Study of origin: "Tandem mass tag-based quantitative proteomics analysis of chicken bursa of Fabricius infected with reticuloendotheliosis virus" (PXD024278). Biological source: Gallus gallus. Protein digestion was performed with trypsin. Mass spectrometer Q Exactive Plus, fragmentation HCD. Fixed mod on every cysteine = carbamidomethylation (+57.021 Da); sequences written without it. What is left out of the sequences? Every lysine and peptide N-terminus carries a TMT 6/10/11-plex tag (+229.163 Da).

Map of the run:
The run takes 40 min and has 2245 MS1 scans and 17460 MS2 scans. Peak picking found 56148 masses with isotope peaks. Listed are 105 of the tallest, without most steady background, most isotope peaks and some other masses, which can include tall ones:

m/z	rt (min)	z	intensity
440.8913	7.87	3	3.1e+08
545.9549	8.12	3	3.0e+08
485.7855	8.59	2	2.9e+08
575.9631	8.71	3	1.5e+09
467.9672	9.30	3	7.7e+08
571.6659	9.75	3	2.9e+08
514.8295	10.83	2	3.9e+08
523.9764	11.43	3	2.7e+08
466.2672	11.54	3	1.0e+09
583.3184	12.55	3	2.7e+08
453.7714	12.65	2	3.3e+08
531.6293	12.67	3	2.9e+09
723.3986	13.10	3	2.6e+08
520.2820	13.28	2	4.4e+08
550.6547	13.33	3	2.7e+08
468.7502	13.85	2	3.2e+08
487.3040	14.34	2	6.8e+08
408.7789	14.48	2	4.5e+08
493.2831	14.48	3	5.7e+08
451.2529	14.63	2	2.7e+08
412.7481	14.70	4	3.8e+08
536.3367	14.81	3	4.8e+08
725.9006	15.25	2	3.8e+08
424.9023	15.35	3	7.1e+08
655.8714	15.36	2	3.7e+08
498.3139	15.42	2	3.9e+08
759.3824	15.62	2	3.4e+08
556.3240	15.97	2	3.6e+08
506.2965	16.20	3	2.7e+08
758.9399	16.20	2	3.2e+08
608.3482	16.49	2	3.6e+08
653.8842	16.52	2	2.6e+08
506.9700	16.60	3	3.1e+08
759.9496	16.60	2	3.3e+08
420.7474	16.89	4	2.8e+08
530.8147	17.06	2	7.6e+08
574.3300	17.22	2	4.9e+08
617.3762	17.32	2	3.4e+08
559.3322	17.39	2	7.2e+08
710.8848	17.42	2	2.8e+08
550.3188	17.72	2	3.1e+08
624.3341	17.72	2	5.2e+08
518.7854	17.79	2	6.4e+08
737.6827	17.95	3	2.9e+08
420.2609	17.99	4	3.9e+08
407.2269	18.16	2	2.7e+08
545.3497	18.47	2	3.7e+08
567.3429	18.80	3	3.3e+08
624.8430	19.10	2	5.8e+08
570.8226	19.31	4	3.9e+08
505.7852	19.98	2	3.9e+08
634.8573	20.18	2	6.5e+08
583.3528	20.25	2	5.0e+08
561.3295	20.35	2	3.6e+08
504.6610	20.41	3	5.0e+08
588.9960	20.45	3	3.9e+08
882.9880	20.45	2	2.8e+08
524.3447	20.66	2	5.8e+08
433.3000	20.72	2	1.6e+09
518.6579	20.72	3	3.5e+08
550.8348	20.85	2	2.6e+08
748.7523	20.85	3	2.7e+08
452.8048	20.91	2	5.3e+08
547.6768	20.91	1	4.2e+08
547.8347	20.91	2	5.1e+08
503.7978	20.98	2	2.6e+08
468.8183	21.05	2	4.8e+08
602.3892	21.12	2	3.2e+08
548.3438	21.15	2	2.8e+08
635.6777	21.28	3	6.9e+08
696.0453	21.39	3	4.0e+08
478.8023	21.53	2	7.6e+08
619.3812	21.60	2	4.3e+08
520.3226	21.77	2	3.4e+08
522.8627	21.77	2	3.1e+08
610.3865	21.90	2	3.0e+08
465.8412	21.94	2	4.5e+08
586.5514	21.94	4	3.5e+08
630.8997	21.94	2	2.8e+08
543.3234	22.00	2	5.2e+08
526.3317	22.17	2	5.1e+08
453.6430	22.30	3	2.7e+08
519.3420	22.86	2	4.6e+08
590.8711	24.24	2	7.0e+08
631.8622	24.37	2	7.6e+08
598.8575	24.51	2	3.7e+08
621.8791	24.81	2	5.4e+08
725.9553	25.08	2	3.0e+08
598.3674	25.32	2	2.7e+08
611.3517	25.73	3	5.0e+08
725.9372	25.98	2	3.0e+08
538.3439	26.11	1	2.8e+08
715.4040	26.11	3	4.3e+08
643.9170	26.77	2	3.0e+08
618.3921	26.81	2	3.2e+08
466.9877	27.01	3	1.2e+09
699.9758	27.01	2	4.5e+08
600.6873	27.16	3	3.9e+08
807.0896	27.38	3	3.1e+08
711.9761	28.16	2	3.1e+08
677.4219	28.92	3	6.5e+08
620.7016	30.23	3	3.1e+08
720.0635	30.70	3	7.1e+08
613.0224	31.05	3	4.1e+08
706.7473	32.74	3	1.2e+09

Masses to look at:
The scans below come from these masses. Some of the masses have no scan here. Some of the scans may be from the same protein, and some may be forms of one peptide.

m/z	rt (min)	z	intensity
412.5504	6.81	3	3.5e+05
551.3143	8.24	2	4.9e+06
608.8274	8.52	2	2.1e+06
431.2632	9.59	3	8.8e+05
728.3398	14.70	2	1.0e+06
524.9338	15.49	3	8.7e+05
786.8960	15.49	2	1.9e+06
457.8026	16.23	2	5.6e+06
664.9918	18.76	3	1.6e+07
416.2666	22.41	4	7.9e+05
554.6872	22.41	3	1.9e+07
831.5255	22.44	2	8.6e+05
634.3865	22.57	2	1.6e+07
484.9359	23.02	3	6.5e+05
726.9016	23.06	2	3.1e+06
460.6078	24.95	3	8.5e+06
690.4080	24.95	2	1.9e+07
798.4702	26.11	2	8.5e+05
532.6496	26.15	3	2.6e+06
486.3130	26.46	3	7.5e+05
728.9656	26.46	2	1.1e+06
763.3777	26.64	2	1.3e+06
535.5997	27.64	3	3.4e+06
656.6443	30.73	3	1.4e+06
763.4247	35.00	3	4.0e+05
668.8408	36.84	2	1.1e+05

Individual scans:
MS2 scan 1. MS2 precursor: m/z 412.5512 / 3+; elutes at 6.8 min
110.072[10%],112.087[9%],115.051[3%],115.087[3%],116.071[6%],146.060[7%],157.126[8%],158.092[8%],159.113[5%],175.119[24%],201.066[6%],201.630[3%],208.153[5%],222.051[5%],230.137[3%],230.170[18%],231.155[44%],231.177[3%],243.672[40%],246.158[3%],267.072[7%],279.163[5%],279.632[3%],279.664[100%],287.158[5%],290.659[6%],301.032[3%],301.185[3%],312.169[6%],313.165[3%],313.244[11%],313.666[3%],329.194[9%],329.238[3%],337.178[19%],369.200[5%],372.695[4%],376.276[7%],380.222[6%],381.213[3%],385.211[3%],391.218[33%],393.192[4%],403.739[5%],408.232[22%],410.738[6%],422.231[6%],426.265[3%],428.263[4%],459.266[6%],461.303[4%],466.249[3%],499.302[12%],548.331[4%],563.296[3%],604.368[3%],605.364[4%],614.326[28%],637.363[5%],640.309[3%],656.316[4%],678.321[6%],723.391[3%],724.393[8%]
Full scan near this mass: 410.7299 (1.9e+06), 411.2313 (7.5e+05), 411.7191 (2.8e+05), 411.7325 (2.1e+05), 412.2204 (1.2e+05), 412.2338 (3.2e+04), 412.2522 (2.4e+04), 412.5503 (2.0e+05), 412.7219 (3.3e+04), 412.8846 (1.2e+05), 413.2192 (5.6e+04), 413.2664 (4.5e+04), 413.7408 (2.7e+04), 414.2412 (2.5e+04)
Match: RGN[+0.9840]DAVM[+15.9949]AR
Certainty: confident
Protein: Cytoplasmic aconitate hydratase (ACO1, Q90875)
What each peak is: 279.664 (b3++), 391.218 (p-CH4SO+++), 614.326 (y6-CH4SO), 175.119 (y1), 337.178 (b4++), 230.170 (tag ion), 499.302 (y5-CH4SO), 112.087 (Imm-R-NH3), 329.194 (y3-CH4SO), 158.092 (y1-NH3), 678.321 (y6), 422.231 (b6++), 428.263 (y4-CH4SO), 372.695 (b5++), 656.316 (b4-NH3), 393.192 (y3), 246.158 (y2), 426.265 (b2-NH3), 563.296 (y5)

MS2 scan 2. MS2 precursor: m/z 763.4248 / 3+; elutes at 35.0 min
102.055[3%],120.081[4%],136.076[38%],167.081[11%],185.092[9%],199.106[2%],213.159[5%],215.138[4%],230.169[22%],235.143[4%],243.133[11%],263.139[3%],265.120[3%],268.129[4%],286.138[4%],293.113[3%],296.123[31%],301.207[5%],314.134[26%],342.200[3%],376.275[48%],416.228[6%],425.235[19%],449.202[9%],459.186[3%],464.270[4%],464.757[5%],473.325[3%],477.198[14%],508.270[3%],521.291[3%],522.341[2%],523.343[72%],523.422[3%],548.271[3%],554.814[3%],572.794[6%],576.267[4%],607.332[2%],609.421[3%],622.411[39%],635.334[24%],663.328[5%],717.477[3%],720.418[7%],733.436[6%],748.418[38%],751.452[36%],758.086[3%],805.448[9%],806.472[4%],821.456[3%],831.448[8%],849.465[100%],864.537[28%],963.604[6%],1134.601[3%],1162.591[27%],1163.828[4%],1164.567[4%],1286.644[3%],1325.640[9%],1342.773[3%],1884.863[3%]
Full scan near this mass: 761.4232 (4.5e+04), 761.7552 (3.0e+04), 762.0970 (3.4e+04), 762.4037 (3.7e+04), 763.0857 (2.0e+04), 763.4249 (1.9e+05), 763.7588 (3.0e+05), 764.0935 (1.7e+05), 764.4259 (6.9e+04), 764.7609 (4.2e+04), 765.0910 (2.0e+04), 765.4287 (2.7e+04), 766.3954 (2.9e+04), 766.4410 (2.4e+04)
Match: AYGNITPSEYVLEVFK
Certainty: confident
Protein: WD repeat-containing protein 3 (WDR3, A0A8V0ZP70)
What each peak is: 849.465 (b6), 523.343 (y2), 376.275 (y1), 622.411 (y3), 136.076 (Imm-Y), 748.418 (b5), 751.452 (y4), 296.123 (internal PSE-H2O), 864.537 (y5), 1162.591 (b9), 314.134 (internal PSE), 635.334 (b4), 230.169 (tag ion), 477.198 (internal PSEY), 243.133 (internal LE), 167.081 (internal PS-H2O), 185.092 (internal PS), 831.448 (b6-H2O), 720.418 (a5), 963.604 (y6), 733.436 (y4-H2O), 301.207 (b1), 213.159 (internal VL), 235.143 (internal YV-CO), 268.129 (internal TPS-H2O), 215.138 (internal IT), 120.081 (Imm-F), 576.267 (internal PSEYV), 286.138 (internal TPS), 464.270 (b2), 102.055 (Imm-E), 263.139 (internal YV), 342.200 (internal VLE), 1134.601 (a9), 521.291 (b3), 293.113 (internal EY), 265.120 (internal EY-CO), 199.106 (internal TP)

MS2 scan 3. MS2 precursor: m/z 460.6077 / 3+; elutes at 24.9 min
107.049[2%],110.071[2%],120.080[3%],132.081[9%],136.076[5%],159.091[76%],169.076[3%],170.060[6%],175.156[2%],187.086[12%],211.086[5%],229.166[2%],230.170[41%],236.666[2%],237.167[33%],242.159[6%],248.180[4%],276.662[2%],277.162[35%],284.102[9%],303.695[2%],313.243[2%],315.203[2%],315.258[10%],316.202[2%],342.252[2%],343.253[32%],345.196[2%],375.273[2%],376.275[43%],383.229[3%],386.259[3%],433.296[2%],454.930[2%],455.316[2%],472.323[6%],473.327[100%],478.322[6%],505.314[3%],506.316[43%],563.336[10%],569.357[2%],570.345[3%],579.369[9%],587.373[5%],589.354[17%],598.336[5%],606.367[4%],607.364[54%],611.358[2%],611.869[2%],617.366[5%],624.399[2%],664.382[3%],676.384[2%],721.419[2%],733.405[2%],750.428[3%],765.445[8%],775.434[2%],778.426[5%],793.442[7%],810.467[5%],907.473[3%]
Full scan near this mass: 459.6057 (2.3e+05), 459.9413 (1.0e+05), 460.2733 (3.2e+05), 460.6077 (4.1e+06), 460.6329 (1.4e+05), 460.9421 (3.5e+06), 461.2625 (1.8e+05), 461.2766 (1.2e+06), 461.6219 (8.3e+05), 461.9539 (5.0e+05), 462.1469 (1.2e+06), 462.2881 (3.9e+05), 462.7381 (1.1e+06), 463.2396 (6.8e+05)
Match: LYTWNPK
Certainty: confident
Protein: Cytoplasmic aconitate hydratase (ACO1, Q90875)
What each peak is: 473.327 (y2), 159.091 (Imm-W), 607.364 (b3), 376.275 (y1), 506.316 (b2), 230.170 (tag ion), 237.167 (y2++), 343.253 (b1), 589.354 (b3-H2O), 315.258 (a1), 579.369 (a3), 765.445 (a4), 793.442 (b4), 478.322 (a2), 587.373 (y3), 136.076 (Imm-Y), 570.345 (y3-NH3), 454.930 (p-NH3+++), 775.434 (b4-H2O), 569.357 (y3-H2O), 455.316 (y2-H2O)

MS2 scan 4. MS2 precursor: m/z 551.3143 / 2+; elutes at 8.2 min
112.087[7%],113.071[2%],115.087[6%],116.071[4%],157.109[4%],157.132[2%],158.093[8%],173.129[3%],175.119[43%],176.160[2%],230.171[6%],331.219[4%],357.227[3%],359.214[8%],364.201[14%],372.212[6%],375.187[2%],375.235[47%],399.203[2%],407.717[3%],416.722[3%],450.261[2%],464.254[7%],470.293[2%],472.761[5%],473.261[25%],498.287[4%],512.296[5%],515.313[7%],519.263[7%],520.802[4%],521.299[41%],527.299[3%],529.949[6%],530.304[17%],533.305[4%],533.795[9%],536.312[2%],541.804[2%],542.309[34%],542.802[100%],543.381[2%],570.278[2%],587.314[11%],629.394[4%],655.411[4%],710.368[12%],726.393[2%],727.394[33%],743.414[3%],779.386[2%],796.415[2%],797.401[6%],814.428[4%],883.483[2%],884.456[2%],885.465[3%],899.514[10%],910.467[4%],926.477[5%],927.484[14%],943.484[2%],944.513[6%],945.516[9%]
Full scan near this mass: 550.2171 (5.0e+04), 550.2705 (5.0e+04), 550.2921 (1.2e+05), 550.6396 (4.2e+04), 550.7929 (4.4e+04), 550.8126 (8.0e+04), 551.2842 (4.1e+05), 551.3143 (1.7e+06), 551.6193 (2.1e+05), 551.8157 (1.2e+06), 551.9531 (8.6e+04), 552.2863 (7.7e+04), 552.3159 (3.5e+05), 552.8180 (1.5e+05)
Match: ERPDSLR
Certainty: fairly confident
Protein: 2',3'-cyclic-nucleotide 3'-phosphodiesterase (CNP, A0A8V0ZSX0)
What each peak is: 542.802 (p-NH3++), 375.235 (y3), 175.119 (y1), 542.309 (p-H2O++), 727.394 (b4), 364.201 (b4++), 710.368 (b4-NH3), 587.314 (y5), 158.093 (y1-NH3), 359.214 (b1), 112.087 (Imm-R-NH3), 464.254 (b6++), 515.313 (b2), 372.212 (y6++), 230.171 (tag ion), 797.401 (b5-NH3), 157.109 (y1-H2O), 498.287 (b2-NH3), 814.428 (b5), 331.219 (a1), 407.717 (b5++), 743.414 (y6), 357.227 (y3-H2O), 726.393 (y6-NH3), 399.203 (b5-NH3++), 796.415 (b5-H2O)

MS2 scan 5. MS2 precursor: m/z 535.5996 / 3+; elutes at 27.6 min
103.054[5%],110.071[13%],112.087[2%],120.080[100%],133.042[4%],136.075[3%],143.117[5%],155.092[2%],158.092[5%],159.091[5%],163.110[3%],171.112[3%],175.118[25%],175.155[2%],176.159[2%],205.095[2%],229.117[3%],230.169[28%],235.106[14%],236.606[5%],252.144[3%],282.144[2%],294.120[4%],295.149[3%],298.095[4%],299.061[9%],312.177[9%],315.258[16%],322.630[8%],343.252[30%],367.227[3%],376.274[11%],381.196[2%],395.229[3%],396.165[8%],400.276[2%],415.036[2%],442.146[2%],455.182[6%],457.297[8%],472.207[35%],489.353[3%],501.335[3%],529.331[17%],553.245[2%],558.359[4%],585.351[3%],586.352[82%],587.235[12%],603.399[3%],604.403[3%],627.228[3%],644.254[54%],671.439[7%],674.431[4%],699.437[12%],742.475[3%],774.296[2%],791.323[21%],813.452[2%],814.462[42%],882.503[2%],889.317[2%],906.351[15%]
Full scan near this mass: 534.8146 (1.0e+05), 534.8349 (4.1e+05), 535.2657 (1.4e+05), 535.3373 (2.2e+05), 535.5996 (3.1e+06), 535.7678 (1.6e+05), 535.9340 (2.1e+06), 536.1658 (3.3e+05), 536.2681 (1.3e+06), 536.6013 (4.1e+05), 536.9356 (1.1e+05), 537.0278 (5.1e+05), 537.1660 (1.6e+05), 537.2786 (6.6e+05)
Match: IWGLDFGDCHR
Certainty: confident
Protein: WD repeat-containing protein 3 (WDR3, A0A8V0ZP70)
What each peak is: 120.080 (Imm-F), 586.352 (b3), 644.254 (y5), 814.462 (b5), 472.207 (y3), 343.252 (b1), 230.169 (tag ion), 175.118 (y1), 791.323 (y6), 529.331 (b2), 315.258 (a1), 906.351 (y7), 110.071 (Imm-H), 699.437 (b4), 587.235 (y4), 312.177 (y2), 396.165 (y6++), 322.630 (y5++), 671.439 (a4), 455.182 (y3-NH3), 236.606 (y3++), 143.117 (internal GL-CO), 159.091 (Imm-W), 158.092 (y1-NH3), 298.095 (internal CH), 133.042 (Imm-C(cam)), 294.120 (y4++), 558.359 (a3), 229.117 (internal LD), 171.112 (internal GL), 295.149 (y2-NH3), 627.228 (y5-NH3), 501.335 (a2), 774.296 (y6-NH3), 112.087 (Imm-R-NH3), 205.095 (internal FG), 889.317 (y7-NH3)

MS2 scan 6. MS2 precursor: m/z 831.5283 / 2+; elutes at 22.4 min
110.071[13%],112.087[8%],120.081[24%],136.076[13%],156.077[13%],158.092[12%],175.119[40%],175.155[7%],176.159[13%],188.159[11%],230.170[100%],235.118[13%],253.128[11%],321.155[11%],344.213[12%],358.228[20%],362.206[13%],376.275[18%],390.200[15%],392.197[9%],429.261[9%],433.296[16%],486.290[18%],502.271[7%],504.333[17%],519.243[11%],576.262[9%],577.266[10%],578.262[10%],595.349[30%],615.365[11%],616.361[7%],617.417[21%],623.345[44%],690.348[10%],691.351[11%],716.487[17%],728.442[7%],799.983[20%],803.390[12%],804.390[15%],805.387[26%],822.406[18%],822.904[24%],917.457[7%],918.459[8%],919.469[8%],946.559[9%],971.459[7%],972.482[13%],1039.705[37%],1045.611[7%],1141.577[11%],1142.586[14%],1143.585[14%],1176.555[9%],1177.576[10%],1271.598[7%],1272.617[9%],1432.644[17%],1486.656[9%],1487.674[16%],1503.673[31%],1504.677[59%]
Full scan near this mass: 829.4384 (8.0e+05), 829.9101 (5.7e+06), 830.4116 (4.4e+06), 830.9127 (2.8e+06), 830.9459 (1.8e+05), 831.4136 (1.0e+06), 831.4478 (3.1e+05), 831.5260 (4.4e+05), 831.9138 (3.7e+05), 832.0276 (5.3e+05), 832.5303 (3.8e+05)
Match: QAGHPLIVLAGK
Certainty: confident
Protein: Cytoplasmic aconitate hydratase (ACO1, Q90875)
What each peak is: 230.170 (tag ion), 623.345 (b4), 1039.705 (y8), 595.349 (a4), 617.417 (y4), 358.228 (b1), 486.290 (b3), 376.275 (y1), 716.487 (y5), 504.333 (y3), 433.296 (y2), 110.071 (Imm-H), 429.261 (b2), 946.559 (b7)

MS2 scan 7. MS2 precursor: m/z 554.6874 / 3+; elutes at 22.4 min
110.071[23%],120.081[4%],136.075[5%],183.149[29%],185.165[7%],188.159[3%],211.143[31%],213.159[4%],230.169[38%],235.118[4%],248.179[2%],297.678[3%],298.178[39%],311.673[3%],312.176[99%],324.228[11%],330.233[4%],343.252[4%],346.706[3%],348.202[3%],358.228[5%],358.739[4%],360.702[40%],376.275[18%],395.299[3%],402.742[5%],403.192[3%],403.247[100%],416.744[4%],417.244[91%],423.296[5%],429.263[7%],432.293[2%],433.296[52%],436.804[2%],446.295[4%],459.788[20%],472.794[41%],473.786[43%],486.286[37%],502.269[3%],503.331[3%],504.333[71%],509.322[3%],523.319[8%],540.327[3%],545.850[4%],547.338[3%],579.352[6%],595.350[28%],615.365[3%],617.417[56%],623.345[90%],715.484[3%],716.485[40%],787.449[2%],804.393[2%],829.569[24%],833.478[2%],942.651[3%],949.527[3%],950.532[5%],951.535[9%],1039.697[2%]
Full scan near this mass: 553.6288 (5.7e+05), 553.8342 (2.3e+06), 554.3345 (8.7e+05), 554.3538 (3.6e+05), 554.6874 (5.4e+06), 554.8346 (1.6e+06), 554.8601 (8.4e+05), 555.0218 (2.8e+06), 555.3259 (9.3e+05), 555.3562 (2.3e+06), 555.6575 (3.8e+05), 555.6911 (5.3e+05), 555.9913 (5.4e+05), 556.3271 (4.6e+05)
The same neutral mass as scan 6, in a different charge state and at about the same time. Shared peaks include that scan's b3, b4, y1, y2, y3, y4, y5 and y8.
Match: QAGHPLIVLAGK
Certainty: confident
Protein: Cytoplasmic aconitate hydratase (ACO1, Q90875)
What each peak is: 312.176 (b4++), 417.244 (b6++), 623.345 (b4), 504.333 (y3), 617.417 (y4), 433.296 (y2), 473.786 (b7++), 360.702 (b5++), 716.485 (y5), 230.169 (tag ion), 486.286 (b3), 211.143 (internal PL), 183.149 (internal PL-CO), 595.350 (a4), 829.569 (y6), 110.071 (Imm-H), 376.275 (y1), 324.228 (internal PLI), 523.319 (b8++), 185.165 (internal IV-CO), 429.263 (b2), 358.228 (b1), 423.296 (internal PLIV), 213.159 (internal IV), 235.118 (internal HP), 330.233 (a1), 942.651 (y7), 348.202 (internal HPL), 1039.697 (y8), 833.478 (b6)

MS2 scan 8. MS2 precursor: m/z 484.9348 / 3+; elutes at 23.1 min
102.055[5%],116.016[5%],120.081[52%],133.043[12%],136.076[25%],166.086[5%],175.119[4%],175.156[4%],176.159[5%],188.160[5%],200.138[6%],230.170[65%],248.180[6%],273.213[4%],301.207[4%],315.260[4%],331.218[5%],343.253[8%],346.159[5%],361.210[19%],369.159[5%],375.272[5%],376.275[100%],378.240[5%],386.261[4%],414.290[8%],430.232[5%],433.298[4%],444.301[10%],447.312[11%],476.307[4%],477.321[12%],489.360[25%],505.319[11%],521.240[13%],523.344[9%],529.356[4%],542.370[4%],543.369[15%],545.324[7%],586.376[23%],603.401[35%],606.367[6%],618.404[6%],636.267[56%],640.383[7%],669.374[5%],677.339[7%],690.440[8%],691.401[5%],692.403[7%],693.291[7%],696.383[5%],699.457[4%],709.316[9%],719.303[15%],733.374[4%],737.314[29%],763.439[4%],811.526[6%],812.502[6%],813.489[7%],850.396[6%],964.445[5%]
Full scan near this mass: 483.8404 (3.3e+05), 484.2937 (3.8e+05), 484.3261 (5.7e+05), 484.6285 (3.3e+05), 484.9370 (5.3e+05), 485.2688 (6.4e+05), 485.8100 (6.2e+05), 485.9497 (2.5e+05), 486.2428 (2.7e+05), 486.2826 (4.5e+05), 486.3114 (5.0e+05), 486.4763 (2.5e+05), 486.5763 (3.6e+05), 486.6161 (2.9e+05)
Match: MCDTLNLK
Certainty: confident
Protein: Signal transducer and activator of transcription (STAT6, A0A8V1A4W2)
What each peak is: 376.275 (y1), 230.170 (tag ion), 636.267 (b3), 603.401 (y3), 737.314 (b4), 489.360 (y2), 586.376 (y3-NH3), 361.210 (b1), 719.303 (b4-H2O), 521.240 (b2), 133.043 (Imm-C(cam)), 709.316 (a4), 850.396 (b5), 964.445 (b6), 699.457 (y4-NH3)

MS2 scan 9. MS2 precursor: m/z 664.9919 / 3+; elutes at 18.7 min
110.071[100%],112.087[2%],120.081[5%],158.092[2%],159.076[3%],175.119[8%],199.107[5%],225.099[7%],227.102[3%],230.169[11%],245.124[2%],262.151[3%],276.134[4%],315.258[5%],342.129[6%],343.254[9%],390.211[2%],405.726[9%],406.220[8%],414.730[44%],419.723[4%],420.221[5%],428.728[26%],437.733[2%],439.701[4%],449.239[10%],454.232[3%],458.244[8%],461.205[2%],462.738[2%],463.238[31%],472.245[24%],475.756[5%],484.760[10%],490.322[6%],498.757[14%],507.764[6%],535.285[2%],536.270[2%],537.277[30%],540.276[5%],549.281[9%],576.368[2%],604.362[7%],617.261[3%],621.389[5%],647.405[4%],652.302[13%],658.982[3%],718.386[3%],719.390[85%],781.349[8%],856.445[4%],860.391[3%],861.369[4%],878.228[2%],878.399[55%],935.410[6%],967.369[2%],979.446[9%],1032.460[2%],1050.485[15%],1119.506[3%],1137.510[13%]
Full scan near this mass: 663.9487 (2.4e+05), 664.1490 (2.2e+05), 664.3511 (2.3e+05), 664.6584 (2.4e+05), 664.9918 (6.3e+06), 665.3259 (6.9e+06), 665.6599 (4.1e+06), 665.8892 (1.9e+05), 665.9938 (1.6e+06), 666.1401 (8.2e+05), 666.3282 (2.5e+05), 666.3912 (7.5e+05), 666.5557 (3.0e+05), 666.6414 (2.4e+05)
Match: IFNDHSATPEDFQSR
Certainty: confident
Protein: Signal transducer and activator of transcription (STAT6, A0A8V1A4W2)
What each peak is: 110.071 (Imm-H), 719.390 (b4), 878.399 (y7), 463.238 (b6-H2O++), 537.277 (y4), 428.728 (b5++), 472.245 (b6++), 1050.485 (y9), 498.757 (b7-H2O++), 652.302 (y5), 1137.510 (y10), 230.169 (tag ion), 343.254 (b1), 979.446 (y8), 549.281 (b8-H2O++), 175.119 (y1), 781.349 (y6), 604.362 (b3), 225.099 (internal HS), 507.764 (b7++), 342.129 (internal PED), 490.322 (b2), 420.221 (b5-NH3++), 199.107 (internal TP), 315.258 (a1), 120.081 (Imm-F), 856.445 (b5), 276.134 (internal FQ), 439.701 (y7++), 419.723 (b5-H2O++), 861.369 (y7-NH3), 227.102 (internal PE), 1119.506 (y10-H2O), 658.982 (p-H2O+++), 262.151 (y2), 159.076 (internal SA), 860.391 (y7-H2O), 390.211 (y3), 576.368 (a3), 158.092 (y1-NH3), 245.124 (y2-NH3), 112.087 (Imm-R-NH3)

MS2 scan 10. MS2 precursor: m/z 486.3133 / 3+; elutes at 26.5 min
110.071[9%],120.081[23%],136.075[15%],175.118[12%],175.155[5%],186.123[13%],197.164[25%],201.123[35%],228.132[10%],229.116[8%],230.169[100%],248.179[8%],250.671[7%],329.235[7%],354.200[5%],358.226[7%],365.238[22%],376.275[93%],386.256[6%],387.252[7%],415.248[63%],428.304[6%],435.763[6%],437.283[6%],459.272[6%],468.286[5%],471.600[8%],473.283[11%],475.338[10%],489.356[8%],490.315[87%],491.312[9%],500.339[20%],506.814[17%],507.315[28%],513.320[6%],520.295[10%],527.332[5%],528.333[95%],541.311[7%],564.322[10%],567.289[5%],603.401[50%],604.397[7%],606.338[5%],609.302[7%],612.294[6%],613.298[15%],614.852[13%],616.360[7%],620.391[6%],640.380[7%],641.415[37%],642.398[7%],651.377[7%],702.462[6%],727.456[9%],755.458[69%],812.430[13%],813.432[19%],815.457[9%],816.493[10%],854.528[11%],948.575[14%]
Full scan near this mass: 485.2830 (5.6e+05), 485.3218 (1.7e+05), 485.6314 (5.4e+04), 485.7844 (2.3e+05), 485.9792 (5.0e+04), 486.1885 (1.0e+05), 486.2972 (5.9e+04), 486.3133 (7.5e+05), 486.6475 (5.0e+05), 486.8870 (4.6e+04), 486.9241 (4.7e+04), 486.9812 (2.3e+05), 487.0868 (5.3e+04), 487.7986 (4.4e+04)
Match: GQIINVLNK
Certainty: confident
Protein: Intersectin-1 (ITSN1, A0A8V0YF29)
What each peak is: 230.169 (tag ion), 528.333 (b3), 376.275 (y1), 490.315 (y2), 755.458 (b5), 415.248 (b2), 603.401 (y3), 641.415 (b4), 500.339 (a3), 854.528 (b6), 228.132 (internal IN), 387.252 (a2), 702.462 (y4)

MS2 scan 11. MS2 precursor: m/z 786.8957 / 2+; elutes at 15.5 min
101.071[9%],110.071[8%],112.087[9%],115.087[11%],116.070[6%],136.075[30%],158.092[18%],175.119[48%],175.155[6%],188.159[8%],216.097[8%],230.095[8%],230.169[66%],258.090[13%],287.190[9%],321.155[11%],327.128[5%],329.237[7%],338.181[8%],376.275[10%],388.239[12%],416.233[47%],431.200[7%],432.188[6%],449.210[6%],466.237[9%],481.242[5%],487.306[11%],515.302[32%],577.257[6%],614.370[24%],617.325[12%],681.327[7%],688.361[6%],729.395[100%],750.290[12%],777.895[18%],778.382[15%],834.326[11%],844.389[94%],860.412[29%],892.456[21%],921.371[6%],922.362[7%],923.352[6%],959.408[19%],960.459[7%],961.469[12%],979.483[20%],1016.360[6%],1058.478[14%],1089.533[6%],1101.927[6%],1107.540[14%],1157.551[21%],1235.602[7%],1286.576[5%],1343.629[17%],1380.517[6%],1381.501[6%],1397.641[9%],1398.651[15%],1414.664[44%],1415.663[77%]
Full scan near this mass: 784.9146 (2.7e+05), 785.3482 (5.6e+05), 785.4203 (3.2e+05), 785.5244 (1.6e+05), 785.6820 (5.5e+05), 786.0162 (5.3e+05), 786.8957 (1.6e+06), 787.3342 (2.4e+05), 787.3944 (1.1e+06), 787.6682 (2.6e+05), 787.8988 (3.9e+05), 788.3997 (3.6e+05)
Match: GEVVDYSQQYR
Certainty: confident
Protein: Histone acetyltransferase (KAT6A, A0A8V0Z594)
What each peak is: 729.395 (b5), 844.389 (y6), 230.169 (tag ion), 175.119 (y1), 416.233 (b2), 515.302 (b3), 136.075 (Imm-Y), 614.370 (b4), 1157.551 (y9), 892.456 (b6), 979.483 (b7), 959.408 (y7), 158.092 (y1-NH3), 777.895 (p-H2O++), 1398.651 (b10), 778.382 (p-NH3++), 1058.478 (y8), 1107.540 (b8), 388.239 (a2), 961.469 (b7-H2O), 487.306 (a3), 321.155 (y2-NH3), 101.071 (Imm-Q), 466.237 (y3), 287.190 (b1), 112.087 (Imm-R-NH3), 338.181 (y2), 216.097 (internal SQ), 1235.602 (b9), 681.327 (y5), 1089.533 (b8-H2O), 449.210 (y3-NH3), 1286.576 (y10)

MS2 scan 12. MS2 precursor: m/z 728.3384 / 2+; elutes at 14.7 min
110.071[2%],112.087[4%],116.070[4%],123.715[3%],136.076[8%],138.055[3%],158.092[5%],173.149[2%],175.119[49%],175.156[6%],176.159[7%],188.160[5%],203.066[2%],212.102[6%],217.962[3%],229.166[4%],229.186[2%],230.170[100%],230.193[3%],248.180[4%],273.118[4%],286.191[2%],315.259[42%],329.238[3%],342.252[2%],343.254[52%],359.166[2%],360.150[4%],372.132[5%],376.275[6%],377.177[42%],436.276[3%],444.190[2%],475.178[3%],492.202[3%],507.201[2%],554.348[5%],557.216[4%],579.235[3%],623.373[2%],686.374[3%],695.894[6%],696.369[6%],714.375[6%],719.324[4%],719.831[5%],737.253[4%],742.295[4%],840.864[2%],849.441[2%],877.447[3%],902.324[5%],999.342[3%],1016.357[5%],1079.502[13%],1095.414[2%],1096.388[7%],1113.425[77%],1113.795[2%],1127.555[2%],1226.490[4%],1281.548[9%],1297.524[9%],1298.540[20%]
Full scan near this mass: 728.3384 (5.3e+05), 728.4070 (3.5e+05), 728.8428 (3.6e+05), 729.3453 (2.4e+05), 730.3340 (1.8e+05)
Match: LPNCYSDSDR
Certainty: confident
Protein: Histone acetyltransferase (KAT6A, A0A8V0Z594)
What each peak is: 230.170 (tag ion), 1113.425 (y9), 343.254 (b1), 175.119 (y1), 377.177 (y3), 315.259 (a1), 1079.502 (b7), 1281.548 (b9), 136.076 (Imm-Y), 1096.388 (y9-NH3), 212.102 (internal PN), 714.375 (b4), 696.369 (b4-H2O), 554.348 (b3), 158.092 (y1-NH3), 372.132 (internal PNC), 719.831 (p-NH3++), 902.324 (y7), 273.118 (y2-NH3), 557.216 (y9++), 719.324 (p-H2O++), 737.253 (internal PNCYSD), 112.087 (Imm-R-NH3), 360.150 (y3-NH3), 742.295 (y6), 877.447 (b5), 492.202 (y4), 475.178 (y4-NH3), 999.342 (y8-NH3), 579.235 (y5), 203.066 (internal SD), 849.441 (a5), 359.166 (y3-H2O), 1095.414 (y9-H2O)

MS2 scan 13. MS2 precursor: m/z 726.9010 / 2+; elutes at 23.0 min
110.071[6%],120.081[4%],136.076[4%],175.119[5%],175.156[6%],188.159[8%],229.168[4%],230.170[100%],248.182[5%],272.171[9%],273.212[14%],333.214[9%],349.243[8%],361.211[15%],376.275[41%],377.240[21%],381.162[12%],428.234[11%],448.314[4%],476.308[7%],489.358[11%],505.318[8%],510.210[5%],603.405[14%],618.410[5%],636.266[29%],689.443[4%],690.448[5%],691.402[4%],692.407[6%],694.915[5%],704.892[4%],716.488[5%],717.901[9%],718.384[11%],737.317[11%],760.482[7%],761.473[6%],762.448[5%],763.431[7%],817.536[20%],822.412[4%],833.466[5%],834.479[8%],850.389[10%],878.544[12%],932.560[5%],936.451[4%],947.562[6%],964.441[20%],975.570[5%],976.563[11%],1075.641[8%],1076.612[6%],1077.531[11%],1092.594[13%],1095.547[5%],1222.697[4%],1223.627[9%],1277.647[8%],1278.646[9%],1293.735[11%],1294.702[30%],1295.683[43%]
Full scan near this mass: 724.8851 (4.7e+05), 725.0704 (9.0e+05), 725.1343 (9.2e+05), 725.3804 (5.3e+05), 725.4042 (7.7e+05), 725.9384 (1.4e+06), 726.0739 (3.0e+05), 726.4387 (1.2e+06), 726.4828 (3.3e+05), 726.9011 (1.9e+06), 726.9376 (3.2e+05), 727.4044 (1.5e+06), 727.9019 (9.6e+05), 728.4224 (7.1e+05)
The same neutral mass as scan 8, in a different charge state and at about the same time. The peaks in common include scan 8's b1, b3, b4, b5, b6, y1, y2 and y3.
Match: MCDTLNLK
Certainty: confident
Protein: Signal transducer and activator of transcription (STAT6, A0A8V1A4W2)
What each peak is: 230.170 (tag ion), 376.275 (y1), 636.266 (b3), 817.536 (y5), 964.441 (b6), 361.211 (b1), 603.405 (y3), 1092.594 (y7), 489.358 (y2), 737.317 (b4), 1077.531 (b7), 718.384 (p-NH3++), 850.389 (b5), 333.214 (a1), 717.901 (p-H2O++), 716.488 (y4), 932.560 (y6), 936.451 (a6)

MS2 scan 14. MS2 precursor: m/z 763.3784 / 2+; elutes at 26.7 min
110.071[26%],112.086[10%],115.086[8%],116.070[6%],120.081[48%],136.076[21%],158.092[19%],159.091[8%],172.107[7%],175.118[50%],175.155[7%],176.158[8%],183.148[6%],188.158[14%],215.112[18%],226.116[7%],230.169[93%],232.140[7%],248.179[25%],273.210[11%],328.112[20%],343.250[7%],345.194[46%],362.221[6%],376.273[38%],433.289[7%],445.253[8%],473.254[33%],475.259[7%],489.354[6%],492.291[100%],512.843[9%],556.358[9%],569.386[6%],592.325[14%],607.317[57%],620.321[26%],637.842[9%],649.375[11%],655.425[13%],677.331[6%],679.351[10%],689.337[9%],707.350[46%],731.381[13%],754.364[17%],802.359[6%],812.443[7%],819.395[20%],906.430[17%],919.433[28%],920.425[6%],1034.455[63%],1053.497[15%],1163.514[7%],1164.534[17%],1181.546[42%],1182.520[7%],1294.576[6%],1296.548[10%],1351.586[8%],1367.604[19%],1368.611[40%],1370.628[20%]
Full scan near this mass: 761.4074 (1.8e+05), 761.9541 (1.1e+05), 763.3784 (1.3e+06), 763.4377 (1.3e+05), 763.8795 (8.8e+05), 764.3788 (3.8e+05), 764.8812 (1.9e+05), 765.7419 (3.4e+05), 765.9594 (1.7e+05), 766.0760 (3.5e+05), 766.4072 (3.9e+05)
Match: DQFSPDDFLGR
Certainty: confident
Protein: Intersectin-1 (ITSN1, A0A8V0YF29)
What each peak is: 492.291 (y4), 230.169 (tag ion), 1034.455 (b7), 607.317 (y5), 175.118 (y1), 120.081 (Imm-F), 707.350 (b4), 345.194 (b1), 473.254 (b2), 919.433 (b6), 620.321 (b3), 328.112 (internal PDD), 819.395 (y7), 158.092 (y1-NH3), 215.112 (y2-NH3), 1164.534 (y10-NH3), 754.364 (p-H2O++), 906.430 (y8), 1053.497 (y9), 592.325 (a3), 112.086 (Imm-R-NH3), 689.337 (b4-H2O), 1163.514 (b8-H2O), 475.259 (y4-NH3), 232.140 (y2)

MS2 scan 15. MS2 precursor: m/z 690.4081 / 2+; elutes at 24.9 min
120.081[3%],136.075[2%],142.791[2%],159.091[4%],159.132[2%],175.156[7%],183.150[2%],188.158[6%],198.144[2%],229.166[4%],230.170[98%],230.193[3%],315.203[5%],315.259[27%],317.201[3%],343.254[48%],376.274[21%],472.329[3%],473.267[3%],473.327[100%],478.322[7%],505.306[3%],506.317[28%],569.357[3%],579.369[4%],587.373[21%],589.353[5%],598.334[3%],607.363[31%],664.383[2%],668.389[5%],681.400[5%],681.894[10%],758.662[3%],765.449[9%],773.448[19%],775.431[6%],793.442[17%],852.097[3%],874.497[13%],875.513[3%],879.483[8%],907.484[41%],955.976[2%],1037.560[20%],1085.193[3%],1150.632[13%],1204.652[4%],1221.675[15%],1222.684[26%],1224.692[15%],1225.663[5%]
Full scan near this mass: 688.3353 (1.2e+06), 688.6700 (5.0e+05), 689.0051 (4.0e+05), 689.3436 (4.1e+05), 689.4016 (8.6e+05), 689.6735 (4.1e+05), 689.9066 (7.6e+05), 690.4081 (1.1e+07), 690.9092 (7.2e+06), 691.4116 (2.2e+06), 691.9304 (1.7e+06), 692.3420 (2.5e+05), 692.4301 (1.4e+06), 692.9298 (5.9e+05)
The same neutral mass as scan 3, in a different charge state and at about the same time. Shared peaks include scan 3's b1, b2, b3, b4, y1, y2 and y3.
Match: LYTWNPK
Certainty: confident
Protein: Cytoplasmic aconitate hydratase (ACO1, Q90875)
What each peak is: 473.327 (y2), 230.170 (tag ion), 343.254 (b1), 907.484 (b5), 607.363 (b3), 506.317 (b2), 315.259 (a1), 376.274 (y1), 587.373 (y3), 1037.560 (y6), 773.448 (y4), 793.442 (b4), 874.497 (y5), 681.894 (p-NH3++), 765.449 (a4), 478.322 (a2), 775.431 (b4-H2O), 589.353 (b3-H2O), 681.400 (p-H2O++), 159.091 (Imm-W), 579.369 (a3), 569.357 (y3-H2O), 136.075 (Imm-Y)

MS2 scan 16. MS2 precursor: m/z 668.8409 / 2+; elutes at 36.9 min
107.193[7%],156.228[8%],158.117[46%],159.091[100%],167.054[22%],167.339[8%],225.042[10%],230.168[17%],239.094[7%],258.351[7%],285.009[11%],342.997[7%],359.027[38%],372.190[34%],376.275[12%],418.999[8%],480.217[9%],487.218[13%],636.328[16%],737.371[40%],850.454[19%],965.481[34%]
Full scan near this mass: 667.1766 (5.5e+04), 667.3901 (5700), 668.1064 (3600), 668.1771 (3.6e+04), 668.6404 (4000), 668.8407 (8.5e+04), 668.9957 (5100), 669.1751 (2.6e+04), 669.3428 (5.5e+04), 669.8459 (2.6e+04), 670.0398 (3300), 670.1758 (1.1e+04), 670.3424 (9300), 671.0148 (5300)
Match: unknown

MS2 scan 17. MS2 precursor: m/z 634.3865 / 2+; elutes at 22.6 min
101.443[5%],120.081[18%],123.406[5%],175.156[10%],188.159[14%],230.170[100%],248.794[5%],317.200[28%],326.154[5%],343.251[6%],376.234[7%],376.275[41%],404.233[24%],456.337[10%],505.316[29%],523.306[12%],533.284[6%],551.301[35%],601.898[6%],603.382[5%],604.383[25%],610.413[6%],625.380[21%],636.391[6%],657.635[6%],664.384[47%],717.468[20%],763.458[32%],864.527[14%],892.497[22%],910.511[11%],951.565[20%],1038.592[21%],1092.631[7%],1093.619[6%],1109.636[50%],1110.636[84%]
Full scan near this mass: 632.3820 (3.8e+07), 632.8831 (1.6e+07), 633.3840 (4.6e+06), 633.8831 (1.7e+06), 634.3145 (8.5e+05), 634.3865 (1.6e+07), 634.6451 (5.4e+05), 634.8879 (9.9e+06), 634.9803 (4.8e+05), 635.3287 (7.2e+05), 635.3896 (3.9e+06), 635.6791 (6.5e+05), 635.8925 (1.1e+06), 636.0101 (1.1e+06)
Match: SSFLVEK
Certainty: confident
Protein: Signal transducer and activator of transcription (STAT6, A0A8V1A4W2)
What each peak is: 230.170 (tag ion), 664.384 (b4), 376.275 (y1), 551.301 (b3), 763.458 (b5), 505.316 (y2), 317.200 (b1), 604.383 (y3), 404.233 (b2), 892.497 (b6), 625.380 (p-H2O++), 951.565 (y6), 717.468 (y4), 120.081 (Imm-F), 864.527 (y5), 523.306 (a3), 376.234 (a2), 636.391 (a4), 533.284 (b3-H2O)

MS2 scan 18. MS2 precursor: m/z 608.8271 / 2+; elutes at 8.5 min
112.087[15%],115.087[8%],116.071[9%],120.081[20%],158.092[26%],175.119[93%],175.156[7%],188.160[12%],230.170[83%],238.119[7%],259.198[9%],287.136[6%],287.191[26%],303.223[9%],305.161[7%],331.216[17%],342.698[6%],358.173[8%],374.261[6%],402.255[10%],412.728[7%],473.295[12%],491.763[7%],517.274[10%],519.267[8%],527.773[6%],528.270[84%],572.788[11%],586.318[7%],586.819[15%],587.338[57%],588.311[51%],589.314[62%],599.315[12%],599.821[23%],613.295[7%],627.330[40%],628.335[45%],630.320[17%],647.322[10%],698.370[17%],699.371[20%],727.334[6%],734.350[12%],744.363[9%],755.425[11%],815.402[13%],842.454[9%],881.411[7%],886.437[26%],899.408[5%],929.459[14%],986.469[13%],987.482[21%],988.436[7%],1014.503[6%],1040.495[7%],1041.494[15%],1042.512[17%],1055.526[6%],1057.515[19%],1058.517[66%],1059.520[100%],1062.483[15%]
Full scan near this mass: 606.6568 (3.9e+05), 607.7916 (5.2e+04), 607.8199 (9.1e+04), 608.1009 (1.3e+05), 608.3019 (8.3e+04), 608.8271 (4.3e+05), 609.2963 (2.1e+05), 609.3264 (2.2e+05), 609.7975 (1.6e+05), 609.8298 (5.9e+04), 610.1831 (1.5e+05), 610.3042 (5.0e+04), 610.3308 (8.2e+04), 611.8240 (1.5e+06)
Match: TAANPASAER
Certainty: confident
Protein: Cullin 7 (LOC421255, A0A8V0Z6K2)
What each peak is: 175.119 (y1), 230.170 (tag ion), 587.338 (b4), 886.437 (y9), 158.092 (y1-NH3), 599.821 (p-H2O++), 630.320 (y6), 331.216 (b1), 112.087 (Imm-R-NH3), 815.402 (y8), 473.295 (b3), 755.425 (b6), 402.255 (b2), 842.454 (b7), 744.363 (y7), 303.223 (a1), 358.173 (y3-NH3), 613.295 (y6-NH3), 287.136 (y2-NH3), 727.334 (y7-NH3), 374.261 (a2)

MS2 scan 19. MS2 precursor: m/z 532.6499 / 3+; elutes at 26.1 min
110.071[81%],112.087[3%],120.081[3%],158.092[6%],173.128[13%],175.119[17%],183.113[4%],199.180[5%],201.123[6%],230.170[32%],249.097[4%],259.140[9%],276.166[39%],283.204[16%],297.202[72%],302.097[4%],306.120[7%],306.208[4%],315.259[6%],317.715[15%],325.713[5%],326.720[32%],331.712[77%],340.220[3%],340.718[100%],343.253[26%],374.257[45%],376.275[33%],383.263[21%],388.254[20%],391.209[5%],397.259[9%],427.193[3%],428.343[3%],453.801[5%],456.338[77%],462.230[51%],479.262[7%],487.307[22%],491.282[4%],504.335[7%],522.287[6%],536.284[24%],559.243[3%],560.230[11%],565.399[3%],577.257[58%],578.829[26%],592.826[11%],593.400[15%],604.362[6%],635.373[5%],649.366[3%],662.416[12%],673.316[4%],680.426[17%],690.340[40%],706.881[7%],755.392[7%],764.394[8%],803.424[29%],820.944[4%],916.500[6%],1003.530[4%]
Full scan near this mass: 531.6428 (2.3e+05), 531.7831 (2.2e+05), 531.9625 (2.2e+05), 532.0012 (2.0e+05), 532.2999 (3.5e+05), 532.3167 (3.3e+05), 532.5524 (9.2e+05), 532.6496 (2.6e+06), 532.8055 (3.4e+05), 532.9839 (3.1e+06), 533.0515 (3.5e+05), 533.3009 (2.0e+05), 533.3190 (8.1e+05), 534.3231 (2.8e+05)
Match: ILHSILLN[+0.9840]GETR
Certainty: confident
Protein: Ubiquitin conjugation factor E4 B (UBE4B, A0A8V0YYV6)
What each peak is: 340.718 (b4++), 110.071 (Imm-H), 331.712 (b4-H2O++), 456.338 (b2), 297.202 (b3++), 577.257 (y5), 462.230 (y4), 690.340 (y6), 276.166 (y2), 230.170 (tag ion), 803.424 (y7), 343.253 (b1), 388.254 (b5-H2O++), 175.119 (y1), 680.426 (b4), 593.400 (b3), 173.128 (internal SI-CO), 662.416 (b4-H2O), 560.230 (y5-NH3), 397.259 (b5++), 259.140 (y2-NH3), 158.092 (y1-NH3), 201.123 (internal SI), 916.500 (y8), 315.259 (a1), 453.801 (b6++), 673.316 (y6-NH3), 183.113 (internal SI-H2O), 302.097 (internal N[+0.9840]GE), 428.343 (a2), 565.399 (a3), 559.243 (y5-H2O), 112.087 (Imm-R-NH3)

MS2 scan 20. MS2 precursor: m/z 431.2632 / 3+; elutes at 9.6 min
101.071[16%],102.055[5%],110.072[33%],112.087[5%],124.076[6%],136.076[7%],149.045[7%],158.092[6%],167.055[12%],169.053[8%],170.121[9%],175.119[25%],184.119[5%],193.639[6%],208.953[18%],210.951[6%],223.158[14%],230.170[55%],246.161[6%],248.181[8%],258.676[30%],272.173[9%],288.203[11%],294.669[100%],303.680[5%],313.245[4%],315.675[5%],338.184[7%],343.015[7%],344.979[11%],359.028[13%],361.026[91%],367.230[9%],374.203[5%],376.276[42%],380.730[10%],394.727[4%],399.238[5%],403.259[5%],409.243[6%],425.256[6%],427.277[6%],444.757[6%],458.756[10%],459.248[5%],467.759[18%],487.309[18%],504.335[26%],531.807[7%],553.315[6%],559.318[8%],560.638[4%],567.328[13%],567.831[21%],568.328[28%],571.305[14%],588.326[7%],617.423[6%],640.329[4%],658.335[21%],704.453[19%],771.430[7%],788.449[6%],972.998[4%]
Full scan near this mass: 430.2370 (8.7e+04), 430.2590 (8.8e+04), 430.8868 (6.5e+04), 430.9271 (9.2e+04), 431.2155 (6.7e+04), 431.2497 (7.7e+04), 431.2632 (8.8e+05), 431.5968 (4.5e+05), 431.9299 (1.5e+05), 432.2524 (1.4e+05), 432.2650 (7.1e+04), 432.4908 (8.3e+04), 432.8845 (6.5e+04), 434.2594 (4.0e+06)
Match: RSDSLQK
Certainty: confident
Protein: Cytoplasmic aconitate hydratase (ACO1, Q90875)
What each peak is: 294.669 (b3++), 230.170 (tag ion), 376.276 (y1), 504.335 (y2), 658.335 (b4-NH3), 704.453 (y4), 487.309 (y2-NH3), 101.071 (Imm-Q), 571.305 (b3-NH3), 458.756 (b6++), 338.184 (b4++), 588.326 (b3), 617.423 (y3), 425.256 (p-H2O+++), 444.757 (y6-H2O++), 788.449 (b5), 193.639 (b1++), 112.087 (Imm-R-NH3), 394.727 (b5++)

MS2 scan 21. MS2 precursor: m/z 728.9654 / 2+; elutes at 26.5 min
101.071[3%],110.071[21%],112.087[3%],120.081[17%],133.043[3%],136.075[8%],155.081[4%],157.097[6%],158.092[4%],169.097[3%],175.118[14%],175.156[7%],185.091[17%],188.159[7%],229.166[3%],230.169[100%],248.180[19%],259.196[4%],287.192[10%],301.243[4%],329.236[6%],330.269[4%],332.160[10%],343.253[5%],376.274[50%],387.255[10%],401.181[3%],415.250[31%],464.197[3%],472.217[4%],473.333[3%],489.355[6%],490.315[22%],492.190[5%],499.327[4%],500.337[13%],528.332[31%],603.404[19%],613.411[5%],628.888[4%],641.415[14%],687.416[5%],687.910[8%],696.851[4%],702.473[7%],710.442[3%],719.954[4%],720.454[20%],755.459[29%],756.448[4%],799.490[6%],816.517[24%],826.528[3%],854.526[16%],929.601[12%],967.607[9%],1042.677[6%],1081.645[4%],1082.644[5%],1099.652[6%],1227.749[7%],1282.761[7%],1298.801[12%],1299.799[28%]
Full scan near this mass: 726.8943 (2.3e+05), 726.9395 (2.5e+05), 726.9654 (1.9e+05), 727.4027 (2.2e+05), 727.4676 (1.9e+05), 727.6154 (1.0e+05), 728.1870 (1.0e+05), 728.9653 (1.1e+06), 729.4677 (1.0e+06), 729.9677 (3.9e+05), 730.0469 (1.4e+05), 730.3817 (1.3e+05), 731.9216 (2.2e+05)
Same neutral mass as scan 10, in a different charge state and at about the same time. Recurring here: that scan's b3, b4, b5, b6, y1, y2, y3 and y4.
Match: GQIINVLNK
Certainty: confident
Protein: Intersectin-1 (ITSN1, A0A8V0YF29)
What each peak is: 230.169 (tag ion), 376.274 (y1), 528.332 (b3), 415.250 (b2), 755.459 (b5), 816.517 (y5), 490.315 (y2), 720.454 (p-NH3++), 603.404 (y3), 854.526 (b6), 641.415 (b4), 500.337 (a3), 929.601 (y6), 387.255 (a2), 287.192 (b1), 967.607 (b7), 702.473 (y4), 1042.677 (y7), 799.490 (y5-NH3), 1082.644 (b8 isotope), 719.954 (p-H2O++), 259.196 (a1), 1081.645 (b8), 101.071 (Imm-Q), 826.528 (a6)

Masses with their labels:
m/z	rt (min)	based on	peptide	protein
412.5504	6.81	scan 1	RGN[+0.9840]DAVM[+15.9949]AR	ACO1
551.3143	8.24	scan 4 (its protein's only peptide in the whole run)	ERPDSLR	CNP (rests on one peptide)
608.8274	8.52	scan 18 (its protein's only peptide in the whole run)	TAANPASAER	Cullin 7 (A0A8V0Z6K2) (rests on one peptide)
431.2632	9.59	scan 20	RSDSLQK	ACO1
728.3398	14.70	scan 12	LPNCYSDSDR	KAT6A
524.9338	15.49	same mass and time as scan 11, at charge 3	GEVVDYSQQYR	KAT6A
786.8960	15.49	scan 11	GEVVDYSQQYR	KAT6A
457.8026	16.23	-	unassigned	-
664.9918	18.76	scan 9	IFNDHSATPEDFQSR	STAT6
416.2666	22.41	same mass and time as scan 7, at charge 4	QAGHPLIVLAGK	ACO1
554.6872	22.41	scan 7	QAGHPLIVLAGK	ACO1
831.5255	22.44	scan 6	QAGHPLIVLAGK	ACO1
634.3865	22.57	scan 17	SSFLVEK	STAT6
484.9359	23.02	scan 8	MCDTLNLK	STAT6
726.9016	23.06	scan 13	MCDTLNLK	STAT6
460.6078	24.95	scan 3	LYTWNPK	ACO1
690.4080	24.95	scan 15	LYTWNPK	ACO1
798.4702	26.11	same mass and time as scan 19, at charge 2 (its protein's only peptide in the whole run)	ILHSILLN[+0.9840]GETR	UBE4B (rests on one peptide)
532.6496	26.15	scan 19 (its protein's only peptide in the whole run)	ILHSILLN[+0.9840]GETR	UBE4B (rests on one peptide)
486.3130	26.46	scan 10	GQIINVLNK	ITSN1
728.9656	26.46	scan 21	GQIINVLNK	ITSN1
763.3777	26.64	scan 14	DQFSPDDFLGR	ITSN1
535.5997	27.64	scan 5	IWGLDFGDCHR	WDR3
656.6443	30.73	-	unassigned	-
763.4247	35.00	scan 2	AYGNITPSEYVLEVFK	WDR3
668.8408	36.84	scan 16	unassigned	-

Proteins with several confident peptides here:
- Scans 1, 3, 6, 7, 15 and 20: 4 peptides of Cytoplasmic aconitate hydratase (ACO1, Q90875). These scans cover residues 135-141, 633-639, 713-721 and 761-772 of its 889 residues.
- Scans 2 and 5: 2 peptides of WD repeat-containing protein 3 (WDR3, A0A8V0ZP70). These scans cover residues 613-623 and 794-809 of its 948 residues.
- Scans 8, 9, 13 and 17: 3 peptides of Signal transducer and activator of transcription (STAT6, A0A8V1A4W2). These scans cover residues 406-412, 586-593 and 616-630 of its 1002 residues.
- Scans 10, 14 and 21: 2 peptides of Intersectin-1 (ITSN1, A0A8V0YF29). These scans cover residues 1147-1155 and 1620-1630 of its 1674 residues.
- Scans 11 and 12: 2 peptides of Histone acetyltransferase (KAT6A, A0A8V0Z594). These scans cover residues 299-309 and 867-876 of its 1880 residues.